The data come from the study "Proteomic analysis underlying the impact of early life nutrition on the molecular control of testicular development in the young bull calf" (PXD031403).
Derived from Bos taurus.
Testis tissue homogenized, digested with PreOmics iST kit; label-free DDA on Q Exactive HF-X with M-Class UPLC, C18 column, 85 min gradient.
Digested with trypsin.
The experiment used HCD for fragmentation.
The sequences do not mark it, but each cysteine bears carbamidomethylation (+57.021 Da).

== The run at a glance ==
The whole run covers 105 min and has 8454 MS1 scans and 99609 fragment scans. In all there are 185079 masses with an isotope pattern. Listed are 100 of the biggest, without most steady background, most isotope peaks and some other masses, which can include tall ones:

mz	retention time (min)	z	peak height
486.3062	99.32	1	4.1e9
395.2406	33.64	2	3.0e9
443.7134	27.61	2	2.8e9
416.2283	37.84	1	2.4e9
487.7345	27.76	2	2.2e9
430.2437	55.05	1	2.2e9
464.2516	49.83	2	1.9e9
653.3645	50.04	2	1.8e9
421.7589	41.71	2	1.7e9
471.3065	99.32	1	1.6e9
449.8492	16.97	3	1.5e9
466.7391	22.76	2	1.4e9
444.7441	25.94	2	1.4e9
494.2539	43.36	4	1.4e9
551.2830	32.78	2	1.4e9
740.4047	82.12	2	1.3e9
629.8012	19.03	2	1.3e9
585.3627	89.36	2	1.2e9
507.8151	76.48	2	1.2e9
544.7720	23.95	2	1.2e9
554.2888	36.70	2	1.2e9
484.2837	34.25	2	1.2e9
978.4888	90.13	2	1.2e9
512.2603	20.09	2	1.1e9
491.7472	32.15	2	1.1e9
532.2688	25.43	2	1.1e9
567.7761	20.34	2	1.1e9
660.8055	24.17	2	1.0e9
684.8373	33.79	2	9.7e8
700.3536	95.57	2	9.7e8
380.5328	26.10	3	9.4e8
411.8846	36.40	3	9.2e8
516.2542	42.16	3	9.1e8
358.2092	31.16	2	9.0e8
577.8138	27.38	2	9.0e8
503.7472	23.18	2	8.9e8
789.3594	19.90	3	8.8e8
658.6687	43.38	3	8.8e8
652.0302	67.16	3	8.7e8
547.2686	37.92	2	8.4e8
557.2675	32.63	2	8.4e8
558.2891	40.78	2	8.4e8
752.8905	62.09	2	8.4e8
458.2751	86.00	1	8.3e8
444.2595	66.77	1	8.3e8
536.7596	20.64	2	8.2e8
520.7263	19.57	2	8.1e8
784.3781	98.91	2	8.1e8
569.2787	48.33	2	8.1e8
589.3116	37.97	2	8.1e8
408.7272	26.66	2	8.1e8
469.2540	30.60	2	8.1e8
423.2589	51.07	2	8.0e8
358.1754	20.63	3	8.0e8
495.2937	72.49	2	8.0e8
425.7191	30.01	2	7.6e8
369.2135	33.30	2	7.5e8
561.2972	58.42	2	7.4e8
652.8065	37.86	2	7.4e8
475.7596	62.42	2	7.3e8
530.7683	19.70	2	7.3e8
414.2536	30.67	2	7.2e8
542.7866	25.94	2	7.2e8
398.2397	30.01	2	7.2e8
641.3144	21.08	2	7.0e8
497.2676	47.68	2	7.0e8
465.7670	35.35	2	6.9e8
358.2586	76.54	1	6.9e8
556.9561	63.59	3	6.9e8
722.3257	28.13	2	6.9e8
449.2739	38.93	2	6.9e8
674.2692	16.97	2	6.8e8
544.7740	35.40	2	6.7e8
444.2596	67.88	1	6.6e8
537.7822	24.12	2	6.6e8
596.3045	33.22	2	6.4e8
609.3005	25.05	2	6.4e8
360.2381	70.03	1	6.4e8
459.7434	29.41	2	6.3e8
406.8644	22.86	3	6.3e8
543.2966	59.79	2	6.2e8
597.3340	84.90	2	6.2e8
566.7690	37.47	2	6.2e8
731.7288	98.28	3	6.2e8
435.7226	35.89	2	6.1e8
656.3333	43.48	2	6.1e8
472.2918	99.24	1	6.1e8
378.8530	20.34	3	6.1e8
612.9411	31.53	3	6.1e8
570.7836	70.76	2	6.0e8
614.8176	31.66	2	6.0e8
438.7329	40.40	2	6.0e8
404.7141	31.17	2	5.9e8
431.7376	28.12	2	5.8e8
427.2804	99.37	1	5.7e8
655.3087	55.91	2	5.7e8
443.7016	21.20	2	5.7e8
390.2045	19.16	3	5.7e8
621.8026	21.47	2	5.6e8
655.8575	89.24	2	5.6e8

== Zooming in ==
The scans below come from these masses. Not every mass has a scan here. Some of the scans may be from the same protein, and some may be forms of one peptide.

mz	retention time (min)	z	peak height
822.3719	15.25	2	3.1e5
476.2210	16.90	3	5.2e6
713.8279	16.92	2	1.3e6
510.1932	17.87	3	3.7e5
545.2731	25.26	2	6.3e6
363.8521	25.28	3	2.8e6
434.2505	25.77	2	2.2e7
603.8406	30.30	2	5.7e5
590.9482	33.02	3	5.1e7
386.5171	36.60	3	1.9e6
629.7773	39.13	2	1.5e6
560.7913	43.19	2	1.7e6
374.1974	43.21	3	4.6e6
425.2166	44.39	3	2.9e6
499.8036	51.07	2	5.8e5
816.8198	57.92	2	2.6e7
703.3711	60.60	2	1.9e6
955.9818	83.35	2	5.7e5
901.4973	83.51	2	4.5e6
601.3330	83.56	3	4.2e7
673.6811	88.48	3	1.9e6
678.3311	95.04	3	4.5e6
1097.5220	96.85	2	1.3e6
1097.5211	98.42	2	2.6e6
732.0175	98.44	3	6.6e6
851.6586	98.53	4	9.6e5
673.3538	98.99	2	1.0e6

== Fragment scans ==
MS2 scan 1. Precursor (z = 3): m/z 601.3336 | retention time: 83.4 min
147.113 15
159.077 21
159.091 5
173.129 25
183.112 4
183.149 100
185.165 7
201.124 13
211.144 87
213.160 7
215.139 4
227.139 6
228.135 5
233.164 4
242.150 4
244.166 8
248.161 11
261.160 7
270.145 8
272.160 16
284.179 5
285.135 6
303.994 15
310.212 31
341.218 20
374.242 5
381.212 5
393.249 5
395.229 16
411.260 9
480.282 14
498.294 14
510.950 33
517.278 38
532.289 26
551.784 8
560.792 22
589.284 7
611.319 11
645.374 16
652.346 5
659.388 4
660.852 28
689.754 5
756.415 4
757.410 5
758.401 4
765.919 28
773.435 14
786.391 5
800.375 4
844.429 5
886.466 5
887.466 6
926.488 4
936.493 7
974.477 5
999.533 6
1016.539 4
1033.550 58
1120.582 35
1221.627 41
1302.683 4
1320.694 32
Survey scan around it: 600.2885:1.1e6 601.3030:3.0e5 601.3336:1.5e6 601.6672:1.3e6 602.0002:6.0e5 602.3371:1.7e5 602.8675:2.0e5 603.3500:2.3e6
Shortlist:
1. TGIPIVTSPYQIHFTK (prob. 0.99)
Labelled peaks:
mz,ion
147.11,y1
159.08,b2
173.13,int(VT-CO)
183.11,int(VT-H2O)
183.15,int(IP-CO)
185.17,int(IV-CO)
201.12,int(VT)
211.14,int(IP)
213.16,int(IV)
242.15,int(QI)
244.17,a3
248.16,y2
272.16,b3
285.14,int(HF)
310.21,int(PIV)
395.23,y3
411.26,int(PIVT)
498.29,int(PIVTS)
510.95,y13+++
517.28,y8++
532.29,y4
551.78,y9-H2O++
560.79,y9++
611.32,y10++
645.37,y5
652.35,y11-NH3++
660.85,y11++
757.41,y13-NH3++
765.92,y13++
773.44,y6
786.39,int(PYQIHF)
936.49,y7
1033.55,y8
1120.58,y9
1221.63,y10
1302.68,y11-H2O
1320.69,y11

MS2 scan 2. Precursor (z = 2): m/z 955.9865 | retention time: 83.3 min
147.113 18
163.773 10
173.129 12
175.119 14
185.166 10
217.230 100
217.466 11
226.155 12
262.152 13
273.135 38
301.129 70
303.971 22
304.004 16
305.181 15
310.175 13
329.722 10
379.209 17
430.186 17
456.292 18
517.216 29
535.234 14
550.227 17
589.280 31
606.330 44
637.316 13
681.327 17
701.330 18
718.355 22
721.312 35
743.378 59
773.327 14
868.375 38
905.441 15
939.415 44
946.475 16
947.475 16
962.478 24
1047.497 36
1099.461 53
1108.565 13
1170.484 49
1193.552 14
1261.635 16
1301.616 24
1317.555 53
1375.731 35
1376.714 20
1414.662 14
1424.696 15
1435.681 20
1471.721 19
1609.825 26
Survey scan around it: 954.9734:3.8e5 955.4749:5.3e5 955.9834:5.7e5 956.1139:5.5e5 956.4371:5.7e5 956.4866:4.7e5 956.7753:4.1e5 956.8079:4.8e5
Shortlist:
1. HYFSPGLSVQLFNDGTK via the M+1 peak (prob. 0.75)
2. something else (prob. 0.25)
Labelled peaks:
mz,ion
147.11,y1
273.14,a2
301.13,b2
305.18,y3
430.19,b3-H2O
517.22,b4-H2O
535.23,b4
681.33,y6
905.44,y8-NH3
946.48,precursor-H2O++
1108.57,y10
1261.64,y12-NH3
1375.73,y13
1376.71,b12
1609.83,y15

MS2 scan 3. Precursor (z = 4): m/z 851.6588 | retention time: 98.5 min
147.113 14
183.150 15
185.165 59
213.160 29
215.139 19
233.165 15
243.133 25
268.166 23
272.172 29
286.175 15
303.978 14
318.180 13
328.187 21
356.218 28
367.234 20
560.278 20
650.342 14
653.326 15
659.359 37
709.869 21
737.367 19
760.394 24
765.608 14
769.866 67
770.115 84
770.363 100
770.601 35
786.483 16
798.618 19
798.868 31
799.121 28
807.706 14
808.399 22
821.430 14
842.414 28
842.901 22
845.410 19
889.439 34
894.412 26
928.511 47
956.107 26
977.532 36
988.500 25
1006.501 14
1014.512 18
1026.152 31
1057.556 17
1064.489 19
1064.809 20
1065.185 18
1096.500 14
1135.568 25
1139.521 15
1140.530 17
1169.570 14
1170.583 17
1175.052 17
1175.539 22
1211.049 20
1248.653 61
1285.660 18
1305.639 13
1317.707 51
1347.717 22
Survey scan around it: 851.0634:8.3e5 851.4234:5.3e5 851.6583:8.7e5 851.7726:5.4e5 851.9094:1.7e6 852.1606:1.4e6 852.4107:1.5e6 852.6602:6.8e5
Shortlist:
1. LVDPLGEM[Oxidation]LAASWEEHATCLANAEEQHLPR (prob. 0.60)
2. something else (prob. 0.40)
Labelled peaks:
mz,ion
185.17,a2
213.16,b2
272.17,y2
328.19,b3
769.87,y27++++
770.12,y27++++ 13C
770.36,y27++++ 13C2
798.62,y28++++
798.87,y28++++ 13C
799.12,y28++++ 13C2
956.11,y25+++
1026.15,y27+++
1064.49,y28+++
1139.52,y19++
Likely interfering peptide: EILVGDVGVTITDPFK (2+, m/z 851.97): y1 147.11, b2 243.13, b3 356.22, y9 977.53, y12 1248.65, y13 1347.72

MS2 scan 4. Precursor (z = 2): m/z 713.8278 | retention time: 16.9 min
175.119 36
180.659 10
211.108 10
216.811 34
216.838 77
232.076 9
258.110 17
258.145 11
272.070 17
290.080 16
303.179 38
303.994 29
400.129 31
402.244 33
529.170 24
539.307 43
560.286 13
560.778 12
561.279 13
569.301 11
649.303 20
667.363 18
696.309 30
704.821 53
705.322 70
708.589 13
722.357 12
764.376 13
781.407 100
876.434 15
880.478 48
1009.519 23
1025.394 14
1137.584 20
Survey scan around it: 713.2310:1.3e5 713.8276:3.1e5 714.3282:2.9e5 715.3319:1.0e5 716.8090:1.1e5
Shortlist:
1. ECQEVNQHVQR (prob. 0.99)
Labelled peaks:
mz,ion
175.12,y1
258.11,int(QE)
272.07,b2-H2O
290.08,b2
303.18,y2
400.13,b3-H2O
402.24,y3
529.17,b4-H2O
539.31,y4
560.29,y9-H2O++
560.78,y9-NH3++
561.28,y9-NH3++ 13C
569.30,y9++
649.30,y10++
667.36,y5
704.82,precursor-H2O++
705.32,precursor-NH3++
764.38,y6-NH3
781.41,y6
880.48,y7
1009.52,y8
1025.39,b8
1137.58,y9

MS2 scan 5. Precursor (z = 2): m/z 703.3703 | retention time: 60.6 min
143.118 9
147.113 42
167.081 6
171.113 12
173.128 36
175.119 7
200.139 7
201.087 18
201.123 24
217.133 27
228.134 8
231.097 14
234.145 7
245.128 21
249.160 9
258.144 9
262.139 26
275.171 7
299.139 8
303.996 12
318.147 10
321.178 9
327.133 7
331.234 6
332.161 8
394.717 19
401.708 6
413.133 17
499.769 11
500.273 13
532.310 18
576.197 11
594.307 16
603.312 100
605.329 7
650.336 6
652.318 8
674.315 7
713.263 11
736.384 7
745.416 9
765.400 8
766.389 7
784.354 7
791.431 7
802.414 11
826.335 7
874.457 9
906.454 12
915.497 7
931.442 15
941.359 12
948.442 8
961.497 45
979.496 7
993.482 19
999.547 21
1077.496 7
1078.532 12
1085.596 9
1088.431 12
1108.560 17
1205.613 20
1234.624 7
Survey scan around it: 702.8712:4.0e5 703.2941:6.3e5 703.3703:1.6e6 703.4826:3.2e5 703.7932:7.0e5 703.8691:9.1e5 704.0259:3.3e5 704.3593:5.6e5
Shortlist:
1. SLPFSENVSAVQK (prob. 0.99)
Labelled peaks:
mz,ion
147.11,y1
173.13,a2
201.12,b2
258.14,y2-NH3
275.17,y2
332.16,int(PFS)
532.31,y5
594.31,y11-H2O++
603.31,y11++
674.32,int(PFSENV)
745.42,y7
874.46,y8
961.50,y9
1108.56,y10
1205.61,y11

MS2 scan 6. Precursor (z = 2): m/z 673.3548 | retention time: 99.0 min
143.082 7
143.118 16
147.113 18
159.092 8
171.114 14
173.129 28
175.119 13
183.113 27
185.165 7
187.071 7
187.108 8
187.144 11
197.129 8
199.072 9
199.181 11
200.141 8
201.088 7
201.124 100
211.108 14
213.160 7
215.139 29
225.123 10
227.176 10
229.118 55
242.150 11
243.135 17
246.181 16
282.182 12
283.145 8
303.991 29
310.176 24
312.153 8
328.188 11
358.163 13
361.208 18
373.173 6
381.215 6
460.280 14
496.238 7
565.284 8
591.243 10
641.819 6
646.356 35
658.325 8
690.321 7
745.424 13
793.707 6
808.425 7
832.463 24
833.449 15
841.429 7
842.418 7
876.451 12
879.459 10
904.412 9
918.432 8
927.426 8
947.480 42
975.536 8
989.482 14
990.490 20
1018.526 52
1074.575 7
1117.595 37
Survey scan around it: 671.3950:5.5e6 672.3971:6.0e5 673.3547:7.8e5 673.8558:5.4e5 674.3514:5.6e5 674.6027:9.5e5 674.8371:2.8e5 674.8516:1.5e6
Shortlist:
1. EVVADSVWVDVK (prob. 0.99)
Labelled peaks:
mz,ion
143.12,int(VA-CO)
147.11,y1
159.09,Imm-W
171.11,int(VA)
187.07,int(AD)
187.11,int(SV)
201.12,a2
211.11,b2-H2O
229.12,b2
246.18,y2
310.18,b3-H2O
328.19,b3
361.21,y3
373.17,int(VADS)
381.22,b4-H2O
460.28,y4
496.24,b5-H2O
646.36,y5
745.42,y6
832.46,y7
947.48,y8
1018.53,y9
1117.60,y10

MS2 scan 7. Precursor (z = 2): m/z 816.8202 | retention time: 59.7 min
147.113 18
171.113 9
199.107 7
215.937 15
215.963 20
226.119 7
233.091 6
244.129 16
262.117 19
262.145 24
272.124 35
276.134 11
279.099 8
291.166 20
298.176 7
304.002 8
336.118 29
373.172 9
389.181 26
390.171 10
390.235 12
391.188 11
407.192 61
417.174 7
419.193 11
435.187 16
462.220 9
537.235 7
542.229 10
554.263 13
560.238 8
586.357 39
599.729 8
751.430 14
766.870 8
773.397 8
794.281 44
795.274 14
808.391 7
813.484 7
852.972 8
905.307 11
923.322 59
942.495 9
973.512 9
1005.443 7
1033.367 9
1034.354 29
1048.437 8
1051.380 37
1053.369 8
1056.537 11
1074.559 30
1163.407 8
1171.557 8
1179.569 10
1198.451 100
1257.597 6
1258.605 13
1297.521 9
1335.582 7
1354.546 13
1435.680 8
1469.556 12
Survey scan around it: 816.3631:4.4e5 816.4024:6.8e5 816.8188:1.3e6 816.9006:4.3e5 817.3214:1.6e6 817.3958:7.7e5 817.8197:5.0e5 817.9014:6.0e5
Shortlist: none found

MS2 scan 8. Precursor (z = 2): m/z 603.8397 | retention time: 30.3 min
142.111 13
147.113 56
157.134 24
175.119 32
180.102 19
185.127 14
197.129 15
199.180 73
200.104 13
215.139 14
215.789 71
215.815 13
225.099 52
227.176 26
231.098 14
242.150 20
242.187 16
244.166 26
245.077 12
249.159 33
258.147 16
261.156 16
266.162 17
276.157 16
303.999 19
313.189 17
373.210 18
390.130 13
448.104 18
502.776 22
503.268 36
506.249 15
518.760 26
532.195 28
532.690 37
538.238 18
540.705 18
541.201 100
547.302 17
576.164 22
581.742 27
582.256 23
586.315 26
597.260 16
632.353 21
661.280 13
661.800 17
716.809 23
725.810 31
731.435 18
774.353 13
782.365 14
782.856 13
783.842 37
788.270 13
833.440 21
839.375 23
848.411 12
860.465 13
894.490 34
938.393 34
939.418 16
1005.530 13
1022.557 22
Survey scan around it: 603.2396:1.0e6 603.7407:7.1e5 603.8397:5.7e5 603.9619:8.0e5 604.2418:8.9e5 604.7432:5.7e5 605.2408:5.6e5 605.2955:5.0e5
Shortlist:
1. IAQYVEEVKK (prob. 0.99)
Labelled peaks:
mz,ion
147.11,y1
157.13,a2
185.13,b2
313.19,b3
502.78,y8-H2O++
503.27,y8-NH3++
547.30,y9++
632.35,y5
731.44,y6
894.49,y7
1005.53,y8-NH3
1022.56,y8

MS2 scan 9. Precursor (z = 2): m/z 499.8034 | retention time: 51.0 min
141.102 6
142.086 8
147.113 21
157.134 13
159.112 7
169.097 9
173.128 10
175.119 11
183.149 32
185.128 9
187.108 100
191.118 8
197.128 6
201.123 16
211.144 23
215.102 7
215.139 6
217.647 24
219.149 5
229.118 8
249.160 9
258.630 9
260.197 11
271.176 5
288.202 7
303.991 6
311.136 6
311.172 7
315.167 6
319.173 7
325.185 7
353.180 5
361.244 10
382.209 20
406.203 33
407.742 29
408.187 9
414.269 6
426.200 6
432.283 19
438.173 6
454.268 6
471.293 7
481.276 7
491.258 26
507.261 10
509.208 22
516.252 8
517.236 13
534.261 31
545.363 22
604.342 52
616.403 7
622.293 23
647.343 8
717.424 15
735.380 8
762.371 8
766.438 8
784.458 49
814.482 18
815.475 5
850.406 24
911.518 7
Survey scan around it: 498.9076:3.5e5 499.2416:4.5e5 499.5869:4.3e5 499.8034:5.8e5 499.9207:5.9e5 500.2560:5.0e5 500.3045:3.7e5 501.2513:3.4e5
Shortlist:
1. LAPILSSAAR (prob. 0.99)
Labelled peaks:
mz,ion
157.13,a2
175.12,y1
185.13,b2
407.74,y8++
491.26,y5
604.34,y6
717.42,y7
814.48,y8

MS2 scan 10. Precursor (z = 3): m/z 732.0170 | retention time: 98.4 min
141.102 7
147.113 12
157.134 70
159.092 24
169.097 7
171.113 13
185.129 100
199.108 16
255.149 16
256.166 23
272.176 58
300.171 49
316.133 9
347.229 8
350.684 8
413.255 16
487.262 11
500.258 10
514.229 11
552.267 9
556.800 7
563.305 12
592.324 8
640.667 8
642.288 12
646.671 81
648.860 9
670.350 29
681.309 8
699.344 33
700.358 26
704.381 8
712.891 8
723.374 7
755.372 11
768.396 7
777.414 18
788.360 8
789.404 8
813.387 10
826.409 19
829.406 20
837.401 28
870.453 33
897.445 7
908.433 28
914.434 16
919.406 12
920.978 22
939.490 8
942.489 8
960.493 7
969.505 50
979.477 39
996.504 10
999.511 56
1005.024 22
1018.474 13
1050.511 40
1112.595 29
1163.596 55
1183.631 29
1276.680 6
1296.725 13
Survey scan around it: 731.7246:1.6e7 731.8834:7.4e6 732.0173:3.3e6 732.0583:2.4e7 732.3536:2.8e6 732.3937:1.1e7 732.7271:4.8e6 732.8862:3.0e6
Shortlist:
1. PAM[Oxidation]PFDLMVYVTNPDGSPAR (prob. 0.85)
2. something else (prob. 0.15)
Labelled peaks:
mz,ion
141.10,a2
169.10,b2
316.13,b3
487.26,y5
699.34,y7
788.36,b7
813.39,y8
914.43,y9
919.41,b8
1018.47,b9

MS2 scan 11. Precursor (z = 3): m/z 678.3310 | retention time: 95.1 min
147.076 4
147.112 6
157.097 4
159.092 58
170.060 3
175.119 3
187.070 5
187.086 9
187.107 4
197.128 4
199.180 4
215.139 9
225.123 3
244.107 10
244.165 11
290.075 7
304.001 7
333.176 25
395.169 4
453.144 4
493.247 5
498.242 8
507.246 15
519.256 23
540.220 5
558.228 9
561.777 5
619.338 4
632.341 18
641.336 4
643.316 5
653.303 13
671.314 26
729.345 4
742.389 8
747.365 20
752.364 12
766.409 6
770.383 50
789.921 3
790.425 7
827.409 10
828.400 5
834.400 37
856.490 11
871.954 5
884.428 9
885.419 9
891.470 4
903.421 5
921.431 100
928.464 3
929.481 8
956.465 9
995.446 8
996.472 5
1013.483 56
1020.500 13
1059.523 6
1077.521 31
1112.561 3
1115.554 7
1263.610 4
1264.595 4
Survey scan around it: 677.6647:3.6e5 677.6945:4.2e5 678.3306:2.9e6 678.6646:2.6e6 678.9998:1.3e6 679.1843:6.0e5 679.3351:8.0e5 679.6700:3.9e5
Shortlist:
1. EGAHYLVWGVSSDLWGEK (prob. 0.99)
Labelled peaks:
mz,ion
147.11,y1
157.10,int(GV)
159.09,Imm-W
187.07,b2
187.11,int(VS)
244.11,int(WG)
333.18,y3
395.17,b4
498.24,b9-H2O++
507.25,b9++
519.26,y4
540.22,b5-H2O
558.23,b5
632.34,y5
643.32,a6
653.30,b6-H2O
671.31,b6
742.39,a7
747.37,y6
770.38,b7
834.40,y7
903.42,y8-H2O
921.43,y8
928.46,a8
956.47,b8
1013.48,b9
1020.50,y9
1077.52,y10
1112.56,b10
1263.61,y11

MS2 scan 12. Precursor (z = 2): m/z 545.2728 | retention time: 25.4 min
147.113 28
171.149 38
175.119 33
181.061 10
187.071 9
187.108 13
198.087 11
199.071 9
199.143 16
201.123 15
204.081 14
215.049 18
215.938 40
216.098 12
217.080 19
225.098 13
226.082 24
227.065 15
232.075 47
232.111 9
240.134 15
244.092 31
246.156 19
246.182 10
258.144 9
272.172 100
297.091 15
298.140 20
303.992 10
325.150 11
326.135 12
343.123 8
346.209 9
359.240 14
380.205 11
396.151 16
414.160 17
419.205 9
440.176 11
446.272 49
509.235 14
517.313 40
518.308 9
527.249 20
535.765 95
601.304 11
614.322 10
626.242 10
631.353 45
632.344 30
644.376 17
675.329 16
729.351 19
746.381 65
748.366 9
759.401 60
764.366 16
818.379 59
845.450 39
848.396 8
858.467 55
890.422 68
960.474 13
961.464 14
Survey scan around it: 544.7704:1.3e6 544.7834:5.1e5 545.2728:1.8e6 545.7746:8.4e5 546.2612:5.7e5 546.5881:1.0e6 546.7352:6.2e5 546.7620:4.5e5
Shortlist:
1. ACVDGLQAQK (prob. 0.90)
Labelled peaks:
mz,ion
147.11,y1
204.08,a2
232.08,b2
258.14,y2-NH3
346.21,y3
380.21,y7++
644.38,y6
759.40,y7
858.47,y8
Likely interfering peptide: QDVDNASLAR (2+, m/z 544.77): y1 175.12, b2 244.09, y2 246.16, y3 359.24, y4 446.27, y5 517.31, y6 631.35, y7 746.38, y8 845.45, y9 960.47

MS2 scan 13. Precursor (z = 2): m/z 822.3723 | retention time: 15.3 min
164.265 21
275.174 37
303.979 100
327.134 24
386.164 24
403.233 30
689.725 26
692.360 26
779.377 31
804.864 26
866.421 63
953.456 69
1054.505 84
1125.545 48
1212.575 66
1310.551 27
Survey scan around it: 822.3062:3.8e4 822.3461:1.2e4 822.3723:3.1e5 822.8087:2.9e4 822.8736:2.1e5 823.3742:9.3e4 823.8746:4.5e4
Shortlist:
1. EGTGSSATSSSSTTGAAGK (prob. 0.99)
Labelled peaks:
mz,ion
275.17,y3
327.13,b4-H2O
403.23,y5
692.36,y8
866.42,y10
953.46,y11
1054.51,y12
1125.55,y13
1212.58,y14

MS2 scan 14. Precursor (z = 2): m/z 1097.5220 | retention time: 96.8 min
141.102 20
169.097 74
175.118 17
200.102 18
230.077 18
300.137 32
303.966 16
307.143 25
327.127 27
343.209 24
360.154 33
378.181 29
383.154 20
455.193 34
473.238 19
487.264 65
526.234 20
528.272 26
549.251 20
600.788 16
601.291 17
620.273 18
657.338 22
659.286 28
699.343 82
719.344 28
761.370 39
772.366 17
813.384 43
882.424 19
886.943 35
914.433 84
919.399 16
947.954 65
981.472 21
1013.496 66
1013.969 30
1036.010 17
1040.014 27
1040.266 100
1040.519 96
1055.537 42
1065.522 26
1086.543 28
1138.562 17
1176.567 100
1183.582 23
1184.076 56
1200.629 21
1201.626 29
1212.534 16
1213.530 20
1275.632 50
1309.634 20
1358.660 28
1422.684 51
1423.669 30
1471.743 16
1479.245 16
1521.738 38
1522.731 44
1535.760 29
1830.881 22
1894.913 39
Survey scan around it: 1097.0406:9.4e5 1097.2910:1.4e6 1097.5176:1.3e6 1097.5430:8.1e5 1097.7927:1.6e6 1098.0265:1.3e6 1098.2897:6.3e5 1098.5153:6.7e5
The same neutral mass as scan 10, at another charge, but 2 min earlier. A modification may sit on another residue here, which would move the fragments between the two sites. The peaks in common include scan 10's b2, b8, y5, y7, y8 and y9.
Shortlist:
1. PAMPFDLM[Oxidation]VYVTNPDGSPAR (prob. 0.99)
Labelled peaks:
mz,ion
141.10,a2
169.10,b2
175.12,y1
300.14,b3
343.21,y3
360.15,int(PFD)
473.24,int(PFDL)
487.26,y5
620.27,int(PFDLM[Oxidation])
659.29,b6
699.34,y7
719.34,int(PFDLM[Oxidation]V)
772.37,b7
813.38,y8
914.43,y9
919.40,b8
947.95,y17++
1013.50,y10
1065.52,precursor-CH4SO++
1176.57,y11
1275.63,y12
1422.68,y13
1535.76,y14
1894.91,y17

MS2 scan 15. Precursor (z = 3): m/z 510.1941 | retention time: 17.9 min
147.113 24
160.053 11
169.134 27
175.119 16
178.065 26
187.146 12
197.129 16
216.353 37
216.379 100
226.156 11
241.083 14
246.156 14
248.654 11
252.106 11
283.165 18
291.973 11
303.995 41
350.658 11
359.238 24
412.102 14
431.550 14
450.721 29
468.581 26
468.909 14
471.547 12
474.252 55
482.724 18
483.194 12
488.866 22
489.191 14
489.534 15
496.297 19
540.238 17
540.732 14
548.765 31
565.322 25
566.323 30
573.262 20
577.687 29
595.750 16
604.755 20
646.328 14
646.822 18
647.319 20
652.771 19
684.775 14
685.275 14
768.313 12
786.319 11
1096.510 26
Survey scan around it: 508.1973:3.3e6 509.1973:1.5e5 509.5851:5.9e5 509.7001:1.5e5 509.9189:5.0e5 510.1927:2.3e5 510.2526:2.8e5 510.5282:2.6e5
Shortlist:
1. CCEDGM[Oxidation]RDNPMK (prob. 0.70)
2. CCEDGMRDNPM[Oxidation]K (prob. 0.20)
Labelled peaks (top candidate):
mz,ion
147.11,y1
450.72,y8-CH4SO++
482.72,y8++
488.87,precursor-CH4SO+++
540.24,y9++
577.69,b9++
595.75,y10-H2O++
604.76,y10++
652.77,y11-CH4SO++
684.78,y11++
685.28,y11++ 13C

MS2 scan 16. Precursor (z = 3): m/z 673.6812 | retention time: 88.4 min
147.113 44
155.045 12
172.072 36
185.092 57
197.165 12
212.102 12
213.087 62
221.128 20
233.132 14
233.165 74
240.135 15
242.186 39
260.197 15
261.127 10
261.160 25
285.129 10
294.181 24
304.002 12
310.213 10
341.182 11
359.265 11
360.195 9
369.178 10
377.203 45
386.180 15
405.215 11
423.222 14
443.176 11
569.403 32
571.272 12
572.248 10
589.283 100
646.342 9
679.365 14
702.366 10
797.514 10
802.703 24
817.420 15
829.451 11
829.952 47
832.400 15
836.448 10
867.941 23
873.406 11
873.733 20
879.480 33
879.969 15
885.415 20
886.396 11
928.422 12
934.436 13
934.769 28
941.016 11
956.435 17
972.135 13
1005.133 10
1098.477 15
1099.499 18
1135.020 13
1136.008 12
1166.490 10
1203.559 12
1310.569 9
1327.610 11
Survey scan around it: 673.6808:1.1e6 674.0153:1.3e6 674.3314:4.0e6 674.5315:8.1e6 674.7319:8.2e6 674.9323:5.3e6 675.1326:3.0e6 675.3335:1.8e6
Shortlist:
1. GNITFEHM[Oxidation]FEEVPIVIK (prob. 0.99)
Labelled peaks:
mz,ion
147.11,y1
155.05,b2-NH3
172.07,b2
242.19,y2-H2O
260.20,y2
359.27,y3
369.18,b4-NH3
569.40,y5
679.37,y11++
797.51,y7
817.42,y13++
867.94,y14++

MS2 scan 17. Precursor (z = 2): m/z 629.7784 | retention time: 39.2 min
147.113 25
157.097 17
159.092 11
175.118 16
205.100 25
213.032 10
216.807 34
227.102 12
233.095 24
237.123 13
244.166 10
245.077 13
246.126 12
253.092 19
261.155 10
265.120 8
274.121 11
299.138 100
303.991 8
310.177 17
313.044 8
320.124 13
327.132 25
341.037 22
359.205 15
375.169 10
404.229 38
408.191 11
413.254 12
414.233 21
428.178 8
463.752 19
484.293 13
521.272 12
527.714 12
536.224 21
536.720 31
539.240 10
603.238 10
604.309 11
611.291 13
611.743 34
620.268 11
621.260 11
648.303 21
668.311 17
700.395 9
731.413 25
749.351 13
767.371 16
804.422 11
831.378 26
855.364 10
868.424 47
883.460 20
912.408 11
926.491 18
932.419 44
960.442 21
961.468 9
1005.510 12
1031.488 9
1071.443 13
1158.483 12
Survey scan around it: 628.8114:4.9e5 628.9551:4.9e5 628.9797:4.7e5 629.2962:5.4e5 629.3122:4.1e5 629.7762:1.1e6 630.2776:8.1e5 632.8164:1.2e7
Shortlist:
1. YYTYM[Oxidation]IM[Oxidation]NK (prob. 0.99)
Labelled peaks:
mz,ion
147.11,y1
261.16,y2
299.14,a2
327.13,b2
375.17,int(IM[Oxidation]N)
408.19,y3
428.18,b3
521.27,y4
539.24,y8-H2O++
604.31,y5-CH4SO
621.26,precursor-NH3++
668.31,y5
767.37,y6-CH4SO
831.38,y6
868.42,y7-CH4SO
932.42,y7
1031.49,y8-CH4SO

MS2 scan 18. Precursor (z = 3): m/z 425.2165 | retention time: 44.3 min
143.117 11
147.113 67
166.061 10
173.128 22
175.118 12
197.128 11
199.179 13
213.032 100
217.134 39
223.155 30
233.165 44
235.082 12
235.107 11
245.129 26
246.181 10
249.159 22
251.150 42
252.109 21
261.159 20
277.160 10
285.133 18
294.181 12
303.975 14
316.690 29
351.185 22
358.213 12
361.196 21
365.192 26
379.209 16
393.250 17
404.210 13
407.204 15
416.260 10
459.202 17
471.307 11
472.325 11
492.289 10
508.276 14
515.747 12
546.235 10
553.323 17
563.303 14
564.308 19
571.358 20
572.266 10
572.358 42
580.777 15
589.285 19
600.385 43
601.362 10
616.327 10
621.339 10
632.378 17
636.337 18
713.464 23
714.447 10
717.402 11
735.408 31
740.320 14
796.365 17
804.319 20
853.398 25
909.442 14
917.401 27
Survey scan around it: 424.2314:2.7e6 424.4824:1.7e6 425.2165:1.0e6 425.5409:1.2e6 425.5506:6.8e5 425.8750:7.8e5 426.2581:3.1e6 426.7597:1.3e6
Shortlist:
1. LNHLCGADFVK (prob. 0.99)
Labelled peaks:
mz,ion
147.11,y1
197.13,y3++
246.18,y2
365.19,b3
393.25,y3
508.28,y4
572.27,y10-NH3++
580.78,y10++
636.34,y6
796.37,y7
909.44,y8

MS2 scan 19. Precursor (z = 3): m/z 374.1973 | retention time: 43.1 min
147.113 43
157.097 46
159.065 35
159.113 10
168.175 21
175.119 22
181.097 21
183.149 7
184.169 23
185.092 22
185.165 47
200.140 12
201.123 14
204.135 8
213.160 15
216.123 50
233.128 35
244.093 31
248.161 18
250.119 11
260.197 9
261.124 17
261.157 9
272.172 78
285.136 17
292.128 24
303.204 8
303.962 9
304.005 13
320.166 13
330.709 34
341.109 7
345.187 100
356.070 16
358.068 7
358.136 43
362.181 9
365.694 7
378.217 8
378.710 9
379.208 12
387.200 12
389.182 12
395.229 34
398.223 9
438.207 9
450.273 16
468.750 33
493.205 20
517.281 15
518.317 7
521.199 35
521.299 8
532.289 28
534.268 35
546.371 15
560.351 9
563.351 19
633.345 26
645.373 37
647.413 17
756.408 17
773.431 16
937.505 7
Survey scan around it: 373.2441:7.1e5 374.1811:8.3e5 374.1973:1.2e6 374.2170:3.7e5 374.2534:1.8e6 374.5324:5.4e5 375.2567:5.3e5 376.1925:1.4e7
Relative to scan 1, this peptide measures about 681.41 Da lighter. Recurring here: scan 1's y1, y2, y3, y4, y5, y6 and y8++.
Shortlist:
1. SPYQIHFTK (prob. 0.99)
Labelled peaks:
mz,ion
147.11,y1
157.10,a2
185.09,b2
248.16,y2
345.19,y8+++
378.22,y6-H2O++
378.71,y6-NH3++
379.21,int(QIH)
389.18,int(PYQ)
395.23,y3
468.75,y7++
517.28,y8++
532.29,y4
645.37,y5
756.41,y6-NH3
773.43,y6

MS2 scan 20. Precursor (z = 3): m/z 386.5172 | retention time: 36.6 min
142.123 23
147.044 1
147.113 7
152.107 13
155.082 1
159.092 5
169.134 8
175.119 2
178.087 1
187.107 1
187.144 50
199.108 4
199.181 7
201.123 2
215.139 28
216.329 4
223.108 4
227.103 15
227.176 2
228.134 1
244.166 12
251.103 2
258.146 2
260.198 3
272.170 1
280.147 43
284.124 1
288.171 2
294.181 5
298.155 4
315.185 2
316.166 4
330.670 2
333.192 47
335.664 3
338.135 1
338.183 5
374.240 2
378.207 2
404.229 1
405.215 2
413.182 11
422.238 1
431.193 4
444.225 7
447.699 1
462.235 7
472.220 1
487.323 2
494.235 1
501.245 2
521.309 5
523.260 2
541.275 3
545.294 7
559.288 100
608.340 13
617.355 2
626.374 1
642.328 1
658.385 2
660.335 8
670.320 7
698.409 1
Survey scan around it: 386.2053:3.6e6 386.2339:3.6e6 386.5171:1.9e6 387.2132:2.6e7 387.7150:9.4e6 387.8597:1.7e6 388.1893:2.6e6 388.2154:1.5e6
Shortlist:
1. DLHQYYYR (prob. 0.90)
Labelled peaks:
mz,ion
175.12,y1
201.12,a2
338.18,y2
494.24,b4
501.25,y3

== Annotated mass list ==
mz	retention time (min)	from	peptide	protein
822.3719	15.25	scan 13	EGTGSSATSSSSTTGAAGK	EIF3H
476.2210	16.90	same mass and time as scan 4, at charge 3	ECQEVNQHVQR	Bone marrow stromal antigen 2 (F1N713)
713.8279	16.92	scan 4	ECQEVNQHVQR	Bone marrow stromal antigen 2 (F1N713)
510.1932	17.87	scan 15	CCEDGM[Oxidation]RDNPMK (site uncertain)	C3
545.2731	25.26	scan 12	ACVDGLQAQK	Bone marrow stromal antigen 2 (F1N713)
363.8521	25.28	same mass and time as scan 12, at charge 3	ACVDGLQAQK	Bone marrow stromal antigen 2 (F1N713)
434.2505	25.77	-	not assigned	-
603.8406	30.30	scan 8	IAQYVEEVKK	STX2
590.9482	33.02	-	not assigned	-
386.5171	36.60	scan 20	DLHQYYYR	SGSH
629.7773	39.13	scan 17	YYTYM[Oxidation]IM[Oxidation]NK	C3
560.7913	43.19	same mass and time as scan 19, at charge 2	SPYQIHFTK	C3
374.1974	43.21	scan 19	SPYQIHFTK	C3
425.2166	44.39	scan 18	LNHLCGADFVK	PGM3
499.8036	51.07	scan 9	LAPILSSAAR	COASY
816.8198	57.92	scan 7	not assigned	-
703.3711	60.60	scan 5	SLPFSENVSAVQK	PKN2
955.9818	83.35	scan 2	HYFSPGLSVQLFNDGTK via the M+1 peak (uncertain)	PGM3, if the peptide is right
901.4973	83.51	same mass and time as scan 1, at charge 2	TGIPIVTSPYQIHFTK	C3
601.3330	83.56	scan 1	TGIPIVTSPYQIHFTK	C3
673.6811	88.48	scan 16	GNITFEHM[Oxidation]FEEVPIVIK	EIF3H
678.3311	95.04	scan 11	EGAHYLVWGVSSDLWGEK	C3
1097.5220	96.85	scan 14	PAMPFDLM[Oxidation]VYVTNPDGSPAR	C3
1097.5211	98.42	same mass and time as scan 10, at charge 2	PAM[Oxidation]PFDLMVYVTNPDGSPAR	C3
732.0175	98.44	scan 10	PAM[Oxidation]PFDLMVYVTNPDGSPAR	C3
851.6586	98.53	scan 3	LVDPLGEM[Oxidation]LAASWEEHATCLANAEEQHLPR (uncertain)	PGM3, if the peptide is right
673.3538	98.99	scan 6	EVVADSVWVDVK	C3

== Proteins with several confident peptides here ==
- Scans 1, 6, 10, 11, 14, 15, 17 and 19: 7 peptides of Complement C3 (C3, Q2UVX4). These scans cover residues 343-358, 365-384, 487-495, 543-554, 691-702 and 1596-1613 of its 1661 residues.
- Scans 4 and 12: 2 peptides of Bone marrow stromal antigen 2 (LOC112441507, F1N713). These scans cover residues 60-80 of its 170 residues.
- Scans 13 and 16: 2 peptides of Eukaryotic translation initiation factor 3 subunit H (EIF3H, Q56JZ5). These scans cover residues 6-24 and 190-206 of its 352 residues.